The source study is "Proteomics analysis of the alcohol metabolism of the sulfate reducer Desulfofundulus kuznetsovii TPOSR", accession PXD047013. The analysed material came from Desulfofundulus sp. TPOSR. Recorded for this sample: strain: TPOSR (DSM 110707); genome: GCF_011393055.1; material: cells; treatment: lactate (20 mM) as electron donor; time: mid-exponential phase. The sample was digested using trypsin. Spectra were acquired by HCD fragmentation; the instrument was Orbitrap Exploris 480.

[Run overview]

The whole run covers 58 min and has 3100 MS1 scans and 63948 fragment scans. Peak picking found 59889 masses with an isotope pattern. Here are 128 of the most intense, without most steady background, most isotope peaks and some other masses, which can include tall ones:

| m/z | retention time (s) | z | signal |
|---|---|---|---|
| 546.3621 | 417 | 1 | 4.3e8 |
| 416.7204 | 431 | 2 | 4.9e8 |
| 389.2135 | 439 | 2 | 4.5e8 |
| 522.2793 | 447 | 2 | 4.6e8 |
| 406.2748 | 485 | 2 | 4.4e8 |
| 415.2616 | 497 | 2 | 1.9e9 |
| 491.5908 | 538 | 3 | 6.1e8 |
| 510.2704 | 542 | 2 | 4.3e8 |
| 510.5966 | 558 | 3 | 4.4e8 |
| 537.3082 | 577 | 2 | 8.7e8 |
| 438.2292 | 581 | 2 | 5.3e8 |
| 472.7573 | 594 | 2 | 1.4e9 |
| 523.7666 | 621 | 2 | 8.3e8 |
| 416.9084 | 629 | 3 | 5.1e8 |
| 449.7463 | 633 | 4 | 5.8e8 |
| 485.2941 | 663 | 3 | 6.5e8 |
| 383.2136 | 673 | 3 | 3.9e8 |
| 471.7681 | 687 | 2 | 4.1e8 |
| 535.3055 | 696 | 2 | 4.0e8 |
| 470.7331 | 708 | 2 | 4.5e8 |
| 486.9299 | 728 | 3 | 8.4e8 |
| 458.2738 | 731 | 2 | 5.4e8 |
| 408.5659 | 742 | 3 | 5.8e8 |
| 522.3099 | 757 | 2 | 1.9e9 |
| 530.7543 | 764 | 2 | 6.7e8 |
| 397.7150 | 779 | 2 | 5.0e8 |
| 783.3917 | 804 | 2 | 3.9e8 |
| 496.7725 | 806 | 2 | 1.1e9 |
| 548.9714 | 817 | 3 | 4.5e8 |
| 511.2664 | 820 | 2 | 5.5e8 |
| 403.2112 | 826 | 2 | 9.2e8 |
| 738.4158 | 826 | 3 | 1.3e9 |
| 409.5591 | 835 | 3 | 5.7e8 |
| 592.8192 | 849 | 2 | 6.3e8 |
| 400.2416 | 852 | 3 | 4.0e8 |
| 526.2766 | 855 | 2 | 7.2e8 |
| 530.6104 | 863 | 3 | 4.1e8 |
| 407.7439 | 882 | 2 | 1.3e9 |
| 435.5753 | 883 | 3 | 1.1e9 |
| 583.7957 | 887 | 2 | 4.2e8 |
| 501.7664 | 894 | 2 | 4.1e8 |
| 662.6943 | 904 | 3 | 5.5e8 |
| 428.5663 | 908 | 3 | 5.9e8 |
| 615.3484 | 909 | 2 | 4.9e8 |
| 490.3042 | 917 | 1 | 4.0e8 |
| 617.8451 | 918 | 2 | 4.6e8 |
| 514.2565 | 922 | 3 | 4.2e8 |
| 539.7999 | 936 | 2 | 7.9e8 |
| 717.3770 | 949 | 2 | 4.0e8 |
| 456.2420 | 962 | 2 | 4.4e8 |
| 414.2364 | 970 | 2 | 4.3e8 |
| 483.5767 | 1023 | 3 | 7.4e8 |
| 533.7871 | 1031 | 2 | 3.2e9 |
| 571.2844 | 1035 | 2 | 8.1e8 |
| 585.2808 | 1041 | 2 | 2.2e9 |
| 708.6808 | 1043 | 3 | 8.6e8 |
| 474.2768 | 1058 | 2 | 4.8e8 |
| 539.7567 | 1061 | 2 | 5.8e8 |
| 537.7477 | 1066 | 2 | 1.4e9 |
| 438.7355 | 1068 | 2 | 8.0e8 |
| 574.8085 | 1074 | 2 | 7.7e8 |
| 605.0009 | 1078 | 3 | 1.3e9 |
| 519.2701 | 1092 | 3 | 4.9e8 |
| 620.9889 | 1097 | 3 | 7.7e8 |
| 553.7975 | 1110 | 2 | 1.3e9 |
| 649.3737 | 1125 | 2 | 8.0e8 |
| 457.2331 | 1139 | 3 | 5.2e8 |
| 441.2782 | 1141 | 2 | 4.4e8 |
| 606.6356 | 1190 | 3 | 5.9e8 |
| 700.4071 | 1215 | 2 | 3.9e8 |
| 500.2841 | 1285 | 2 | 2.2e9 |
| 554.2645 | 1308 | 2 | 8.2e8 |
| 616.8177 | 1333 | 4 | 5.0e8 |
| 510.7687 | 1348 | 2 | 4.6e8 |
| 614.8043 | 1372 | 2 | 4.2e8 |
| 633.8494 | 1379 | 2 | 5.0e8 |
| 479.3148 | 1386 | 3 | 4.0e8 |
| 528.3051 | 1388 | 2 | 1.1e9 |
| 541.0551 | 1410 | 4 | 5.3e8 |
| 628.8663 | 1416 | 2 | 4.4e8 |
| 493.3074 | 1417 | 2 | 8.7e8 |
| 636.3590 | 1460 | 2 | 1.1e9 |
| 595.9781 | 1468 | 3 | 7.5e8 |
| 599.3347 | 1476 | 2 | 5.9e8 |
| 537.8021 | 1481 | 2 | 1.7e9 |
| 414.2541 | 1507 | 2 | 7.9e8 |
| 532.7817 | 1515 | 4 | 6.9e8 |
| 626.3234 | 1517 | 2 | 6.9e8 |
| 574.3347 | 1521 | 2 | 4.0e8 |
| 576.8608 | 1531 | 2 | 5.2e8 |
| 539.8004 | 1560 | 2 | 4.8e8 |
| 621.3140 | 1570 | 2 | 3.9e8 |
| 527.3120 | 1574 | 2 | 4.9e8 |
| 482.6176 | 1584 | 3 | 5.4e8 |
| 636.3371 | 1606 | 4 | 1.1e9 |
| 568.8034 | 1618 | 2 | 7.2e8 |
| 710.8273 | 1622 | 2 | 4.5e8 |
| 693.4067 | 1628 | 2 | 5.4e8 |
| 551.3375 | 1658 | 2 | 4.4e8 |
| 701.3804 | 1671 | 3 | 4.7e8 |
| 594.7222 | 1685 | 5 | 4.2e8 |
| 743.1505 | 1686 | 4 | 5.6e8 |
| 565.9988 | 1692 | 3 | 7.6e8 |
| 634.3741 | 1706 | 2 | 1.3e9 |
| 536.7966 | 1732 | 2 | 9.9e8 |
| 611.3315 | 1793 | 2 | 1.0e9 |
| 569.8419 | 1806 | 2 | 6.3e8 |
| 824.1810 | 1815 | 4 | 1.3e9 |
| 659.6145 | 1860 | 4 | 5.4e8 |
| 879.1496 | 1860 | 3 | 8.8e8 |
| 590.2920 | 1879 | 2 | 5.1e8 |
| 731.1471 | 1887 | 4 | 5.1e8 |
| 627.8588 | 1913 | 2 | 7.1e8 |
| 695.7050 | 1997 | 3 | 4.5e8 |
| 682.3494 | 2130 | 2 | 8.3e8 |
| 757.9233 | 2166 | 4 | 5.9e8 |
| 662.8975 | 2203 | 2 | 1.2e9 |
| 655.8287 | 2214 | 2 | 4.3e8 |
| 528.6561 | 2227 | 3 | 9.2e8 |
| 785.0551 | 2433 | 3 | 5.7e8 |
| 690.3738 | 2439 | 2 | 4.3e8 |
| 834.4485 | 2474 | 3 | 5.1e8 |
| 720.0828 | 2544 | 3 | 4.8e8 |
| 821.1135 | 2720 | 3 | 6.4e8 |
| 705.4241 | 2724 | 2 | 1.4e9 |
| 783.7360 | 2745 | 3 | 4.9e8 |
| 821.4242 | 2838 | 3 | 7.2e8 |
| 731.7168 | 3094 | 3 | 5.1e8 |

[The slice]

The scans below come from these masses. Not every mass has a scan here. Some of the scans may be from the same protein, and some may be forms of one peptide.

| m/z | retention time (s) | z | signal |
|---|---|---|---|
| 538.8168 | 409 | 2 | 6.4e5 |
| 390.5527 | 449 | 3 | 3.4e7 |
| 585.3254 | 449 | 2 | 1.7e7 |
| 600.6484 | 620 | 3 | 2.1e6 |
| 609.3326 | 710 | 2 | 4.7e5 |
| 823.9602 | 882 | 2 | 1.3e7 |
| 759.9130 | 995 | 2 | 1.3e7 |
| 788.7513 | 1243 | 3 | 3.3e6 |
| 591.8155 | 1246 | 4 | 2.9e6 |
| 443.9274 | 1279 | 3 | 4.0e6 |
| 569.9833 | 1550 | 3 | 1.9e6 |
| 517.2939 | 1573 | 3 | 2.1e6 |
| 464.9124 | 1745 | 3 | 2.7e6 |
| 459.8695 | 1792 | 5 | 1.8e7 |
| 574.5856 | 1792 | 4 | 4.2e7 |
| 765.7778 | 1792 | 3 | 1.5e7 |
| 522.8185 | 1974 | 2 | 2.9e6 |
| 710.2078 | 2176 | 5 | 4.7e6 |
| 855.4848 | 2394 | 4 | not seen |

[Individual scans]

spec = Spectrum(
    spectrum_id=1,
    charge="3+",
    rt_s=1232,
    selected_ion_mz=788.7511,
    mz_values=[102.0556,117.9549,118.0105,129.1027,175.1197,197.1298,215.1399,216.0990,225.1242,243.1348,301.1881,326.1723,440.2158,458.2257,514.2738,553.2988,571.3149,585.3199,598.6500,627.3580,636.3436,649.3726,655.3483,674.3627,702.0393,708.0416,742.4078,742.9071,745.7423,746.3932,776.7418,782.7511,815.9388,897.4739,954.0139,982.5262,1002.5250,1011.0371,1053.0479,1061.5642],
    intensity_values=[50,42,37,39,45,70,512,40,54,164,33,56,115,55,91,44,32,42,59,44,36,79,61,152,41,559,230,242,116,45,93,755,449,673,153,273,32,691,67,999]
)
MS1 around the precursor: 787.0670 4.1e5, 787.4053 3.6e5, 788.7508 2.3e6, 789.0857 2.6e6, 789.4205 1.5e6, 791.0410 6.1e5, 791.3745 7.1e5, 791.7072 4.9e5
First choice: ELTGGLYFGEKKREEIPGGQR
Match confidence: firm
Source protein: 3-isopropylmalate dehydrogenase (leuB, A0A1M6E4N2, Desulfofundulus thermosubterraneus)
Interpreted peaks: y1 (175.12), y5 (514.27), y6 (627.36), y10++ (585.32), y11++ (649.37), y13++ (742.41), y14++ (815.94), y15++ (897.47), y16++ (954.01), y17++ (982.53), y18++ (1011.04), y18+++ (674.36), y19++ (1061.56), y19+++ (708.04), y20+++ (745.74), b2 (243.13), b5 (458.23), b6 (571.31), y18-NH3++ (1002.53), y19-NH3++ (1053.05), b2-H2O (225.12), b3-H2O (326.17), b5-H2O (440.22), b6-H2O (553.30), a1 (102.06), a2 (215.14), p-H2O+++ (782.75), internal-TGG (216.10), y13++ isotope (742.91)

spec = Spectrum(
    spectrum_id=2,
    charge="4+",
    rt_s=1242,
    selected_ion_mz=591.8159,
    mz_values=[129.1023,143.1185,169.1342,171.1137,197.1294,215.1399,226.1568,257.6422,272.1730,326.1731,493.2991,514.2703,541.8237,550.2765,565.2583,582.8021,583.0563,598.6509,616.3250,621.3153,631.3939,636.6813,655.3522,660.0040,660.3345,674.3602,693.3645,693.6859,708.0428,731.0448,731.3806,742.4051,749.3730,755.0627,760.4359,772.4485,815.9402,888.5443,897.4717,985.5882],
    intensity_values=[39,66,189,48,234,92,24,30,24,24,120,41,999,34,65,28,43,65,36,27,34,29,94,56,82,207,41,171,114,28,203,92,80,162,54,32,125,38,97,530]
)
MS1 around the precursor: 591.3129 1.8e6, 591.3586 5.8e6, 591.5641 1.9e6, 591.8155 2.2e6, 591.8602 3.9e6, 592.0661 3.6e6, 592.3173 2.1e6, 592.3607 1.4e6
Same neutral mass as scan 1, in a different charge state and at about the same time. The peaks in common include scan 1's y5, y13++, y14++, y15++, y18+++ and y19+++.
First choice: ELTGGLYFGEKKREEIPGGQR
Match confidence: good
Source protein: 3-isopropylmalate dehydrogenase (leuB, A0A1M6E4N2, Desulfofundulus thermosubterraneus)
Interpreted peaks: y5 (514.27), y5++ (257.64), y13++ (742.41), y14++ (815.94), y15++ (897.47), y15+++ (598.65), y17+++ (655.35), y18+++ (674.36), y19+++ (708.04), b3-H2O (326.17), a2 (215.14)

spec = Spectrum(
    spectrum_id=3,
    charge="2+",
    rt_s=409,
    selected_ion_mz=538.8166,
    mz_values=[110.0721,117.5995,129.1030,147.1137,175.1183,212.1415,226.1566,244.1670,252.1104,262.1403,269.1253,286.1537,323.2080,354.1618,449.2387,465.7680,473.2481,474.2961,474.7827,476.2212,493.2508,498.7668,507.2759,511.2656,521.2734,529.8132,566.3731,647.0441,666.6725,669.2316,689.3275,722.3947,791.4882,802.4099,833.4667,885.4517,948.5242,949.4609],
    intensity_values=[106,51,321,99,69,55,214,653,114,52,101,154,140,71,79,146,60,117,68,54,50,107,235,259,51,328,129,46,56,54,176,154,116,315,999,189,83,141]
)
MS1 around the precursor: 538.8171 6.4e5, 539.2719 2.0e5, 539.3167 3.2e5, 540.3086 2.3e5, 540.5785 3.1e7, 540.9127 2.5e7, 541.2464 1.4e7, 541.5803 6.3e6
First choice: ERPQPPKPK
Match confidence: fair
Source protein: Transposase, IS605 OrfB family, central region (SAMN02745219_00708, A0A1M6CPI9, Desulfofundulus thermosubterraneus), if the peptide is right
Interpreted peaks: y1 (147.11), y2 (244.17), y5 (566.37), y7 (791.49), y8++ (474.30), b2 (286.15), b4 (511.27), b7 (833.47), b8++ (465.77), y1-H2O (129.10), y2-H2O (226.16), b2-NH3 (269.13), b4-H2O (493.25), p-H2O++ (529.81), internal-PPK (323.21)

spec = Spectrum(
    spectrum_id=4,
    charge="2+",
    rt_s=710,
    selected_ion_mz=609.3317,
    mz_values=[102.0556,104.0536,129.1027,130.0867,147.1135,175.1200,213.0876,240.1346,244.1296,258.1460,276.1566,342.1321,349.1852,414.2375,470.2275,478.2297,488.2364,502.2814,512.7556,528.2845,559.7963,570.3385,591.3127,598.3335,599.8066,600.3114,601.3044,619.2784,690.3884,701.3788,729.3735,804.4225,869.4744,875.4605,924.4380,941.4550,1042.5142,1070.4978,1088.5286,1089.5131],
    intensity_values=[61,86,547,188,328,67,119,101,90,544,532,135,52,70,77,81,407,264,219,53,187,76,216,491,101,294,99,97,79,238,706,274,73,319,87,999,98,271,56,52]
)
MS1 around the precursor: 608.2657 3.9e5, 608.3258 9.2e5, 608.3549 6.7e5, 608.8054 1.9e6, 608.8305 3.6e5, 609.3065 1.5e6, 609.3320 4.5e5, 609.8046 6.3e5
First choice: VDKANVLESSR
Match confidence: firm
Source protein: 3-isopropylmalate dehydrogenase (leuB, A0A1M6E4N2, Desulfofundulus thermosubterraneus)
Interpreted peaks: y1 (175.12), y3 (349.19), y4 (478.23), y5 (591.31), y6 (690.39), y7 (804.42), y8 (875.46), y9++ (502.28), y10++ (559.80), b4 (414.24), b5 (528.28), b8 (869.47), immonium E (102.06)

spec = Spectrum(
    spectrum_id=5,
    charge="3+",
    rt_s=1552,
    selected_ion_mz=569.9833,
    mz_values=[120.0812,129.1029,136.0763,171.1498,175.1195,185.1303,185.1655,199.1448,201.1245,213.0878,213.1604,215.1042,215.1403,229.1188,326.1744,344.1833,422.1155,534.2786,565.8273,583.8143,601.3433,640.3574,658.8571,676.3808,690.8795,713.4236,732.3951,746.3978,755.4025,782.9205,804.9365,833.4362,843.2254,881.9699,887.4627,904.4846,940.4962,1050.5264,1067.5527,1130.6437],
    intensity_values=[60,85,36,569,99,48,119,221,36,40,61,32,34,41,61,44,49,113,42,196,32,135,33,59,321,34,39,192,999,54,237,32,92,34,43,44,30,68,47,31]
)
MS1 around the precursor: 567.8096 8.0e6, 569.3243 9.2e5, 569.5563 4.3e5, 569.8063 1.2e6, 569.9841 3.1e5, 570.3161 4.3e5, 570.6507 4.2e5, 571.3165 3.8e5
First choice: VVETLVYTTEEIRR
Match confidence: firm
Source protein: a variant or close relative of 3-isopropylmalate dehydrogenase (leuB, A0A1M6E4N2, Desulfofundulus thermosubterraneus)
Interpreted peaks: y1 (175.12), y7 (904.48), y8 (1067.55), y8++ (534.28), y9++ (583.81), y10++ (640.36), y11++ (690.88), y12++ (755.40), y13++ (804.94), b2 (199.14), y7-NH3 (887.46), y8-NH3 (1050.53), y12-H2O++ (746.40), a2 (171.15), internal-LV-CO (185.17), internal-VE-CO (201.12), internal-LV (213.16), internal-TL (215.14), internal-VE (229.12), internal-ETL-H2O (326.17), internal-ETL (344.18), immonium Y (136.08)

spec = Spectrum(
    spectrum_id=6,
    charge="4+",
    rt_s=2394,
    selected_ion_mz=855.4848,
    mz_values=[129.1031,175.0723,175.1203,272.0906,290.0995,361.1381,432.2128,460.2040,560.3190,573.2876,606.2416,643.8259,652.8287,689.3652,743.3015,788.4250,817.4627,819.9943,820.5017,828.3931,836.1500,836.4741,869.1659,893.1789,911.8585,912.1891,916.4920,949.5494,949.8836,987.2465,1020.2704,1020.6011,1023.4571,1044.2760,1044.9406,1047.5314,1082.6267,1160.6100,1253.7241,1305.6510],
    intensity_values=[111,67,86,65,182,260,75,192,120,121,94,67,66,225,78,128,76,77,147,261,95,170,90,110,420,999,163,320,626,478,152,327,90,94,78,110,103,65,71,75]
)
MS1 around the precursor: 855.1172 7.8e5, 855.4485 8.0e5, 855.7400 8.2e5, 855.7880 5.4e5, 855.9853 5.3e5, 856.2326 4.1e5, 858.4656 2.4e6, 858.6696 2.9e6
First choice: SSDAVLLGAVGGPKWDNLPVHLRPEAGALLPLR
Match confidence: good
Source protein: 3-isopropylmalate dehydrogenase (leuB, A0A1M6E4N2, Desulfofundulus thermosubterraneus)
Interpreted peaks: y1 (175.12), y15++ (819.99), y23++ (1253.72), y23+++ (836.15), y24+++ (869.17), y26+++ (911.86), y27+++ (949.55), y28+++ (987.25), y29+++ (1020.27), b2 (175.07), b3 (290.10), b4 (361.14), b5 (460.20), b6 (573.29), b3-H2O (272.09), a5 (432.21), y15++ isotope (820.50), y26+++ isotope (912.19), y27+++ isotope (949.88), y29+++ isotope (1020.60)

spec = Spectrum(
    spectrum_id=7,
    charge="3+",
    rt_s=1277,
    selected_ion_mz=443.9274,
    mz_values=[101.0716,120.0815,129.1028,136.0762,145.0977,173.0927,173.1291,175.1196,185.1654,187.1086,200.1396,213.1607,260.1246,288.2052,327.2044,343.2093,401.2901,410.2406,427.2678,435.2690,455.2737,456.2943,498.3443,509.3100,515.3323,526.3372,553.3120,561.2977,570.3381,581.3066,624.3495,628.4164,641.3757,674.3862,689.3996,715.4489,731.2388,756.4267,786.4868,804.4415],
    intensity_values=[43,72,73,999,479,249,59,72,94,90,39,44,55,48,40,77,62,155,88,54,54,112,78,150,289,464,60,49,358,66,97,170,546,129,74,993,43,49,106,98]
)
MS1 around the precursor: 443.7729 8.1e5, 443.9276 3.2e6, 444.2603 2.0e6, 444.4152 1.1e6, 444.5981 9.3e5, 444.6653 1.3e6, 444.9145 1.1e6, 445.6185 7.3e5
First choice: KALNVYANLRPA
Match confidence: firm
Source protein: 3-isopropylmalate dehydrogenase (leuB, A0A1M6E4N2, Desulfofundulus thermosubterraneus)
Interpreted peaks: y2 (187.11), y3 (343.21), y4 (456.29), y5 (570.34), y6 (641.38), y7 (804.44), b2 (200.14), b4 (427.27), b5 (526.34), b6 (689.40), y5-NH3 (553.31), y6-NH3 (624.35), b4-NH3 (410.24), b5-NH3 (509.31), a5 (498.34), internal-LNV (327.20), internal-ANLR (455.27), immonium Y (136.08)

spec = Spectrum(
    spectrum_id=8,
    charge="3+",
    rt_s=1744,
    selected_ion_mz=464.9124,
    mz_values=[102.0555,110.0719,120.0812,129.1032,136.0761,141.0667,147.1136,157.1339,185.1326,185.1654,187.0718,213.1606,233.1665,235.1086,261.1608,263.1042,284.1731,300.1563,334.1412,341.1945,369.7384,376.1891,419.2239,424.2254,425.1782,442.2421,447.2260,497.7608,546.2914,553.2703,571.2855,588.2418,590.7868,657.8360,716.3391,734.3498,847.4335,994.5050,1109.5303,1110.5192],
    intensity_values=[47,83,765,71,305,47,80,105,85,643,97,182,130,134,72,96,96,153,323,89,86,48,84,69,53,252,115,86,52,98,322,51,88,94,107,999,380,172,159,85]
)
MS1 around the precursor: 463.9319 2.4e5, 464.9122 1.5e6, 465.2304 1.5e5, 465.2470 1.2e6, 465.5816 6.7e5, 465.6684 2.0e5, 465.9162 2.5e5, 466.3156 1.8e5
First choice: VLADFLYETGHK
Match confidence: firm
Source protein: Transposase, IS605 OrfB family, central region (SAMN02745219_00708, A0A1M6CPI9, Desulfofundulus thermosubterraneus)
Interpreted peaks: y1 (147.11), y2 (284.17), y3 (341.19), y4 (442.24), y5 (571.29), y6 (734.35), y7 (847.43), y7++ (424.23), y8 (994.51), y8++ (497.76), y10++ (590.79), b2 (213.16), b5 (546.29), y1-H2O (129.10), y5-H2O (553.27), y6-H2O (716.34), a2 (185.17), internal-AD (187.07), internal-FL-CO (233.17), internal-DF-CO (235.11), internal-FL (261.16), internal-DF (263.10), internal-LAD (300.16), internal-ADF (334.14), internal-DFL (376.19), internal-ETGH (425.18), internal-LADF (447.23), immonium E (102.06), immonium H (110.07), immonium F (120.08), immonium Y (136.08)

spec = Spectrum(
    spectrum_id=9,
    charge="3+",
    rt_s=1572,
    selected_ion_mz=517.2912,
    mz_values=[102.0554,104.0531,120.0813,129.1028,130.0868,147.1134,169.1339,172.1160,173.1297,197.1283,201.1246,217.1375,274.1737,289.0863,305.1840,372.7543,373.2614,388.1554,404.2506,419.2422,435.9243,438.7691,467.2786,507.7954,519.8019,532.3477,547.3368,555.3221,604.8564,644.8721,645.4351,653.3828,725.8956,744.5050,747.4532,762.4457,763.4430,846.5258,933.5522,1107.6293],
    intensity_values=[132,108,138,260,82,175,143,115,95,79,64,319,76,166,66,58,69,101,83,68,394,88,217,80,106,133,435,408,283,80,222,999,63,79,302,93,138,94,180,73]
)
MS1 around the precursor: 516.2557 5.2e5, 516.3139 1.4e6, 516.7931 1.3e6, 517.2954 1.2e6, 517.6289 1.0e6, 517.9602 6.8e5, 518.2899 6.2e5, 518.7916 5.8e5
First choice: VTNQNFVSIPFRK
Match confidence: firm
Source protein: Transposase, IS605 OrfB family, central region (SAMN02745219_00708, A0A1M6CPI9, Desulfofundulus thermosubterraneus)
Interpreted peaks: y1 (147.11), y4 (547.34), y4++ (274.17), y6 (747.45), y7 (846.53), y9 (1107.63), y12++ (725.90), b2 (201.12), y1-H2O (129.10), y1-NH3 (130.09), a2 (173.13), immonium F (120.08)

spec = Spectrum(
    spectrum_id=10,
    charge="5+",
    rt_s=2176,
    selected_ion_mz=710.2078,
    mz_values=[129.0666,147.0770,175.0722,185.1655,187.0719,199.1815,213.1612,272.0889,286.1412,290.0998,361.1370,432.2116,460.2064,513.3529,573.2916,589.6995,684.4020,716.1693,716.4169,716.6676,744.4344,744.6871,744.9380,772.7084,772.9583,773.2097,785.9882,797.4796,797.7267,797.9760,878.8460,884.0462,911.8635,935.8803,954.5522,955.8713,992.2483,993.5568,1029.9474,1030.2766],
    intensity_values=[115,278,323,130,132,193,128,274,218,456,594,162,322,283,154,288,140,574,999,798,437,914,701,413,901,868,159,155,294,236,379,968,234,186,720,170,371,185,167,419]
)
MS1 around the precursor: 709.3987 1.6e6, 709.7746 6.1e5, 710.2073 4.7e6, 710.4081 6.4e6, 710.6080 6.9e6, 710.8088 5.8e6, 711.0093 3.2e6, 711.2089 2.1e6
Compared with scan 6, this peptide measures about 128.09 Da heavier. The peaks in common include that scan's b2, b3, b4, b5 and b6. Shifted by that mass, divided by the ion's charge: scan 6's y15++ to 884.05 (y16++ here), y23+++ to 878.85 (y24+++ here), y24+++ to 911.86 (y25+++ here), y26+++ to 954.55 (y27+++ here), y27+++ to 992.25 (y28+++ here).
First choice: SSDAVLLGAVGGPKWDNLPVHLRPEAGALLPLRK
Match confidence: good
Source protein: 3-isopropylmalate dehydrogenase (leuB, A0A1M6E4N2, Desulfofundulus thermosubterraneus)
Interpreted peaks: y4 (513.35), y14++ (785.99), y16++ (884.05), y16+++ (589.70), y24+++ (878.85), y25+++ (911.86), y27+++ (954.55), y28+++ (992.25), y29+++ (1029.95), b2 (175.07), b3 (290.10), b4 (361.14), b5 (460.21), b6 (573.29), b3-H2O (272.09), a2 (147.08), a5 (432.21), internal-DAV (286.14), y29+++ isotope (1030.28)

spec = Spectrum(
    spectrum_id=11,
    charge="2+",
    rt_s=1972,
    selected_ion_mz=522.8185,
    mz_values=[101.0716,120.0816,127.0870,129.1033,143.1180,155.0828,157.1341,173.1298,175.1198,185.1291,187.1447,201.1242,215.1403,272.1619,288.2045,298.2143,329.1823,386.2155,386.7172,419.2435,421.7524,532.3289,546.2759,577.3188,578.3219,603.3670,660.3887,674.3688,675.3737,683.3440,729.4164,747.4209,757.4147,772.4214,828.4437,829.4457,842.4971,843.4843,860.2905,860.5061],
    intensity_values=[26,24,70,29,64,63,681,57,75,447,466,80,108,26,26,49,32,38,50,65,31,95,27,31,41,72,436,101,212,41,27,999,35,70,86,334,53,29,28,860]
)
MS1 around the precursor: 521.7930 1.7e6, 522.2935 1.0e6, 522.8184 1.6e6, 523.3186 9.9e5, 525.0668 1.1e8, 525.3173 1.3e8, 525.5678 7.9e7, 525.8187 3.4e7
First choice: AILSGALMLR
Match confidence: firm
Source protein: 3-isopropylmalate dehydrogenase (leuB, A0A1M6E4N2, Desulfofundulus thermosubterraneus)
Interpreted peaks: y1 (175.12), y2 (288.20), y3 (419.24), y4 (532.33), y5 (603.37), y6 (660.39), y7 (747.42), y8 (860.51), b2 (185.13), b3 (298.21), y7-H2O (729.42), y8-H2O (842.50), y8-NH3 (843.48), y8-H2O++ (421.75), a2 (157.13), internal-LS-CO (173.13), internal-LS (201.12), internal-LSGA (329.18)

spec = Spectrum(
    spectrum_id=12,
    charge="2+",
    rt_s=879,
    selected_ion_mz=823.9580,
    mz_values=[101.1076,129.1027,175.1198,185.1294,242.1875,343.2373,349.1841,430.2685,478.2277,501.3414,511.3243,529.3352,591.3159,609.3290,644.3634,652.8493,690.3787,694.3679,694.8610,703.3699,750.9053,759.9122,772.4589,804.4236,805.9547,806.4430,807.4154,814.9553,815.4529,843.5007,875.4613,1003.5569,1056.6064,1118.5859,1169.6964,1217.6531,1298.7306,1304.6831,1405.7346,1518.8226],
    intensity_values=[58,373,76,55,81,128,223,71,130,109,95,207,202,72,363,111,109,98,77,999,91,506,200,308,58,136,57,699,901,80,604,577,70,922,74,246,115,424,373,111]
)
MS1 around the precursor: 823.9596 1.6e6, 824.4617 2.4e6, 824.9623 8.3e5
Compared with scan 4, this peptide measures about 429.25 Da heavier. The peaks in common include that scan's y1, y3, y4, y5, y6, y7 and y8. Shifted by that mass: scan 4's b4 to 843.50 (b8 here), b8 to 1298.73 (b12 here).
First choice: KLTSVDKANVLESSR
Match confidence: firm
Source protein: 3-isopropylmalate dehydrogenase (leuB, A0A1M6E4N2, Desulfofundulus thermosubterraneus)
Interpreted peaks: y1 (175.12), y3 (349.18), y4 (478.23), y5 (591.32), y6 (690.38), y7 (804.42), y8 (875.46), y9 (1003.56), y10 (1118.59), y11 (1217.65), y11++ (609.33), y12 (1304.68), y12++ (652.85), y13 (1405.73), y13++ (703.37), y14 (1518.82), y14++ (759.91), b2 (242.19), b3 (343.24), b4 (430.27), b5 (529.34), b6 (644.36), b7 (772.46), b8 (843.50), b10 (1056.61), b11 (1169.70), b12 (1298.73), y13-H2O++ (694.37), y13-NH3++ (694.86), y14-H2O++ (750.91), b5-H2O (511.32), a1 (101.11), a5 (501.34), p-H2O++ (814.96), p-NH3++ (815.45)

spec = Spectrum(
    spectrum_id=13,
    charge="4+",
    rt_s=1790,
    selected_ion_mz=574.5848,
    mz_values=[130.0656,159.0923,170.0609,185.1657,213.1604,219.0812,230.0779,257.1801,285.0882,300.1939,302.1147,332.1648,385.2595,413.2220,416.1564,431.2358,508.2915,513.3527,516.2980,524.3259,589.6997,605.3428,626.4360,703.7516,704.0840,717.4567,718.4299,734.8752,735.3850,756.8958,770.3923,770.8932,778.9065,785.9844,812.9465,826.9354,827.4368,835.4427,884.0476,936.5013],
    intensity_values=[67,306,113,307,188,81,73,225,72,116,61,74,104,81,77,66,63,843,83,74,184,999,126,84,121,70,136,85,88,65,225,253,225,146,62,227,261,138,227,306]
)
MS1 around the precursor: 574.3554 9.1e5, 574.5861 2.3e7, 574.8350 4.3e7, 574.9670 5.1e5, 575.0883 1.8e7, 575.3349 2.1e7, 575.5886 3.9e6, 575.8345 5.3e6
Against scan 10, this peptide measures about 1251.69 Da lighter. Recurring here: scan 10's y4, y14++, y16++ and y16+++.
First choice: WDNLPVHLRPEAGALLPLRK
Match confidence: good
Source protein: 3-isopropylmalate dehydrogenase (leuB, A0A1M6E4N2, Desulfofundulus thermosubterraneus)
Interpreted peaks: y4 (513.35), y4++ (257.18), y5 (626.44), y13++ (717.46), y14++ (785.98), y14+++ (524.33), y16++ (884.05), y16+++ (589.70), y19+++ (703.75), b2 (302.11), b3 (416.16), b14++ (778.91), b15++ (835.44), b13-NH3++ (734.88), b14-NH3++ (770.39), b15-NH3++ (826.94), internal-DN (230.08), immonium W (159.09), y19+++ isotope (704.08), b14-NH3++ isotope (770.89), b15-NH3++ isotope (827.44)

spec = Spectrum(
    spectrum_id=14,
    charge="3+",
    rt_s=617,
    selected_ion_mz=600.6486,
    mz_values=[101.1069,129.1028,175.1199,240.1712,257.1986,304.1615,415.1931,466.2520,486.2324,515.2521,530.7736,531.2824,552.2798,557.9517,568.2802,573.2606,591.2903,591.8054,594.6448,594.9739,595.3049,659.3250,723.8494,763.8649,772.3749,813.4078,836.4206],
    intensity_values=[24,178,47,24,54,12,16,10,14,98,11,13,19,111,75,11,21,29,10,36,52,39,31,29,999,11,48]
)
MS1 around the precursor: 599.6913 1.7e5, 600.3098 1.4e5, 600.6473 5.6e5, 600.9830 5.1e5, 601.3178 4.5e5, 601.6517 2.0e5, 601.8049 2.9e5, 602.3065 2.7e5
First choice: KKPEQEEALREASER
Match confidence: firm
Source protein: Transposase, IS605 OrfB family, central region (SAMN02745219_00708, A0A1M6CPI9, Desulfofundulus thermosubterraneus)
Interpreted peaks: y1 (175.12), y2 (304.16), y8++ (466.25), y9++ (530.77), y11++ (659.33), y12++ (723.85), y13++ (772.37), y13+++ (515.25), y14++ (836.42), y14+++ (557.95), b2 (257.20), b2++ (129.10), b14++ (813.41), y5-H2O (573.26), y13-NH3++ (763.86), b2-NH3 (240.17), a1 (101.11), p-H2O+++ (594.64), p-NH3+++ (594.97), p-NH3+++ isotope (595.30)

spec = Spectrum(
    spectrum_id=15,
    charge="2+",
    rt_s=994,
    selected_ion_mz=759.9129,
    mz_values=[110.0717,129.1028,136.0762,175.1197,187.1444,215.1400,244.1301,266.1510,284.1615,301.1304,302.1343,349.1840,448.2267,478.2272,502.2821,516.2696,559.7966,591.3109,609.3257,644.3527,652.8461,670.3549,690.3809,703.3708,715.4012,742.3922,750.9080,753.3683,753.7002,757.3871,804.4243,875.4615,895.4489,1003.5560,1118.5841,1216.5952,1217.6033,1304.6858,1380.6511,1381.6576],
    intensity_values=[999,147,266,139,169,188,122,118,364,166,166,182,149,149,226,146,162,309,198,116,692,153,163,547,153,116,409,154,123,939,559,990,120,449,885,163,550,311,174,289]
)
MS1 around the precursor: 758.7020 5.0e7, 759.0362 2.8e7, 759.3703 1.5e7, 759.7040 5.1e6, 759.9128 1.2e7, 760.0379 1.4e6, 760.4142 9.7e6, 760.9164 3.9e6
Compared with scan 12, the neutral mass is about 128.09 Da lighter. Recurring here: scan 12's y7, y8, y9, y10, y11++, y12, y12++ and y13++. Shifted by that mass: that scan's b3 to 215.14 (b2 here), b6 to 516.27 (b5 here), b8 to 715.40 (b7 here).
First choice: LTSVDKANVLESSR
Match confidence: firm
Source protein: 3-isopropylmalate dehydrogenase (leuB, A0A1M6E4N2, Desulfofundulus thermosubterraneus)
Interpreted peaks: y1 (175.12), y3 (349.18), y4 (478.23), y5 (591.31), y6 (690.38), y7 (804.42), y8 (875.46), y9 (1003.56), y9++ (502.28), y10 (1118.58), y10++ (559.80), y11++ (609.33), y12 (1304.69), y12++ (652.85), y13++ (703.37), b2 (215.14), b5 (516.27), b7 (715.40), b3-H2O (284.16), a2 (187.14), p-H2O++ (750.91), internal-DK (244.13), internal-SVD (302.13)

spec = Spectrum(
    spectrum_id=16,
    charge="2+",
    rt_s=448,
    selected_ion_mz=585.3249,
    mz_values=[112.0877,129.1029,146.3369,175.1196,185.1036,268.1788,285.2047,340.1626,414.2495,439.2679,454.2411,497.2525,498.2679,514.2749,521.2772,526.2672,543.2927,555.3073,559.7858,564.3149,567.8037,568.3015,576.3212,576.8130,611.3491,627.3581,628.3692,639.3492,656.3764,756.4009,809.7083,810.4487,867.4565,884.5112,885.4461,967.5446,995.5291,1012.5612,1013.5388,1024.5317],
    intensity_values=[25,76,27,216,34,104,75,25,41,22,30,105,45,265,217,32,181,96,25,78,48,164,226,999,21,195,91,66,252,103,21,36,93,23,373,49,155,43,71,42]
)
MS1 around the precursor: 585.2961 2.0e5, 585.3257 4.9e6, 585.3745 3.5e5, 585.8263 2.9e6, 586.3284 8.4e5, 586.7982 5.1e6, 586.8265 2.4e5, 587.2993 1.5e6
Relative to scan 1, this peptide measures about 1194.60 Da lighter. Shared peaks include that scan's y1, y5 and y6.
First choice: KREEIPGGQR
Match confidence: firm
Source protein: 3-isopropylmalate dehydrogenase (leuB, A0A1M6E4N2, Desulfofundulus thermosubterraneus)
Interpreted peaks: y1 (175.12), y5 (514.27), y6 (627.36), y7 (756.40), y8 (885.45), y9++ (521.28), b2 (285.20), b3 (414.25), b4 (543.29), b5 (656.38), b7 (810.45), b9 (995.53), b9++ (498.27), y5-NH3 (497.25), b2-NH3 (268.18), b4-NH3 (526.27), b5-NH3 (639.35), p-H2O++ (576.32), p-NH3++ (576.81), internal-PGGQ (340.16), immonium R-NH3 (112.09)

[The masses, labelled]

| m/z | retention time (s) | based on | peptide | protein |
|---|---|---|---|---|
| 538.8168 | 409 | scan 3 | ERPQPPKPK (uncertain) | Transposase, IS605 OrfB family, central region (A0A1M6CPI9), if the peptide is right |
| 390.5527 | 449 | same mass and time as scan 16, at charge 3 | KREEIPGGQR | leuB |
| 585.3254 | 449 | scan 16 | KREEIPGGQR | leuB |
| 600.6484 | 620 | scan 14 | KKPEQEEALREASER | Transposase, IS605 OrfB family, central region (A0A1M6CPI9) |
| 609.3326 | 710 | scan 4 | VDKANVLESSR | leuB |
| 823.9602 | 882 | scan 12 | KLTSVDKANVLESSR | leuB |
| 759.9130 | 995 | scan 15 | LTSVDKANVLESSR | leuB |
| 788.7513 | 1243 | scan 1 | ELTGGLYFGEKKREEIPGGQR | leuB |
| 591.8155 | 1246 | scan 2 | ELTGGLYFGEKKREEIPGGQR | leuB |
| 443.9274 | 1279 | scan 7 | KALNVYANLRPA | leuB |
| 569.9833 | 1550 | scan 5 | VVETLVYTTEEIRR | a variant or close relative of leuB |
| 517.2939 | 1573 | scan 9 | VTNQNFVSIPFRK | Transposase, IS605 OrfB family, central region (A0A1M6CPI9) |
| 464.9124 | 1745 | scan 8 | VLADFLYETGHK | Transposase, IS605 OrfB family, central region (A0A1M6CPI9) |
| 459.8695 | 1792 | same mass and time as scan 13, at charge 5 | WDNLPVHLRPEAGALLPLRK | leuB |
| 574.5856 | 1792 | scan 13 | WDNLPVHLRPEAGALLPLRK | leuB |
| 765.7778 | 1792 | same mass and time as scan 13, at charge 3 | WDNLPVHLRPEAGALLPLRK | leuB |
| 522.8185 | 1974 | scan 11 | AILSGALMLR | leuB |
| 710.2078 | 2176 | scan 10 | SSDAVLLGAVGGPKWDNLPVHLRPEAGALLPLRK | leuB |
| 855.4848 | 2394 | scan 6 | SSDAVLLGAVGGPKWDNLPVHLRPEAGALLPLR | leuB |

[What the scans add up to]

- Scans 1, 2, 4, 5, 6, 7, 10, 11, 12, 13, 15 and 16: 11 peptides of 3-isopropylmalate dehydrogenase (leuB, A0A1M6E4N2, Desulfofundulus thermosubterraneus) or of its close relatives.
- Scans 8, 9 and 14: 3 peptides of Transposase, IS605 OrfB family, central region (SAMN02745219_00708, A0A1M6CPI9, Desulfofundulus thermosubterraneus). These scans cover residues 22-36, 279-290 and 310-322 of its 464 residues. Scan 3 may belong here too.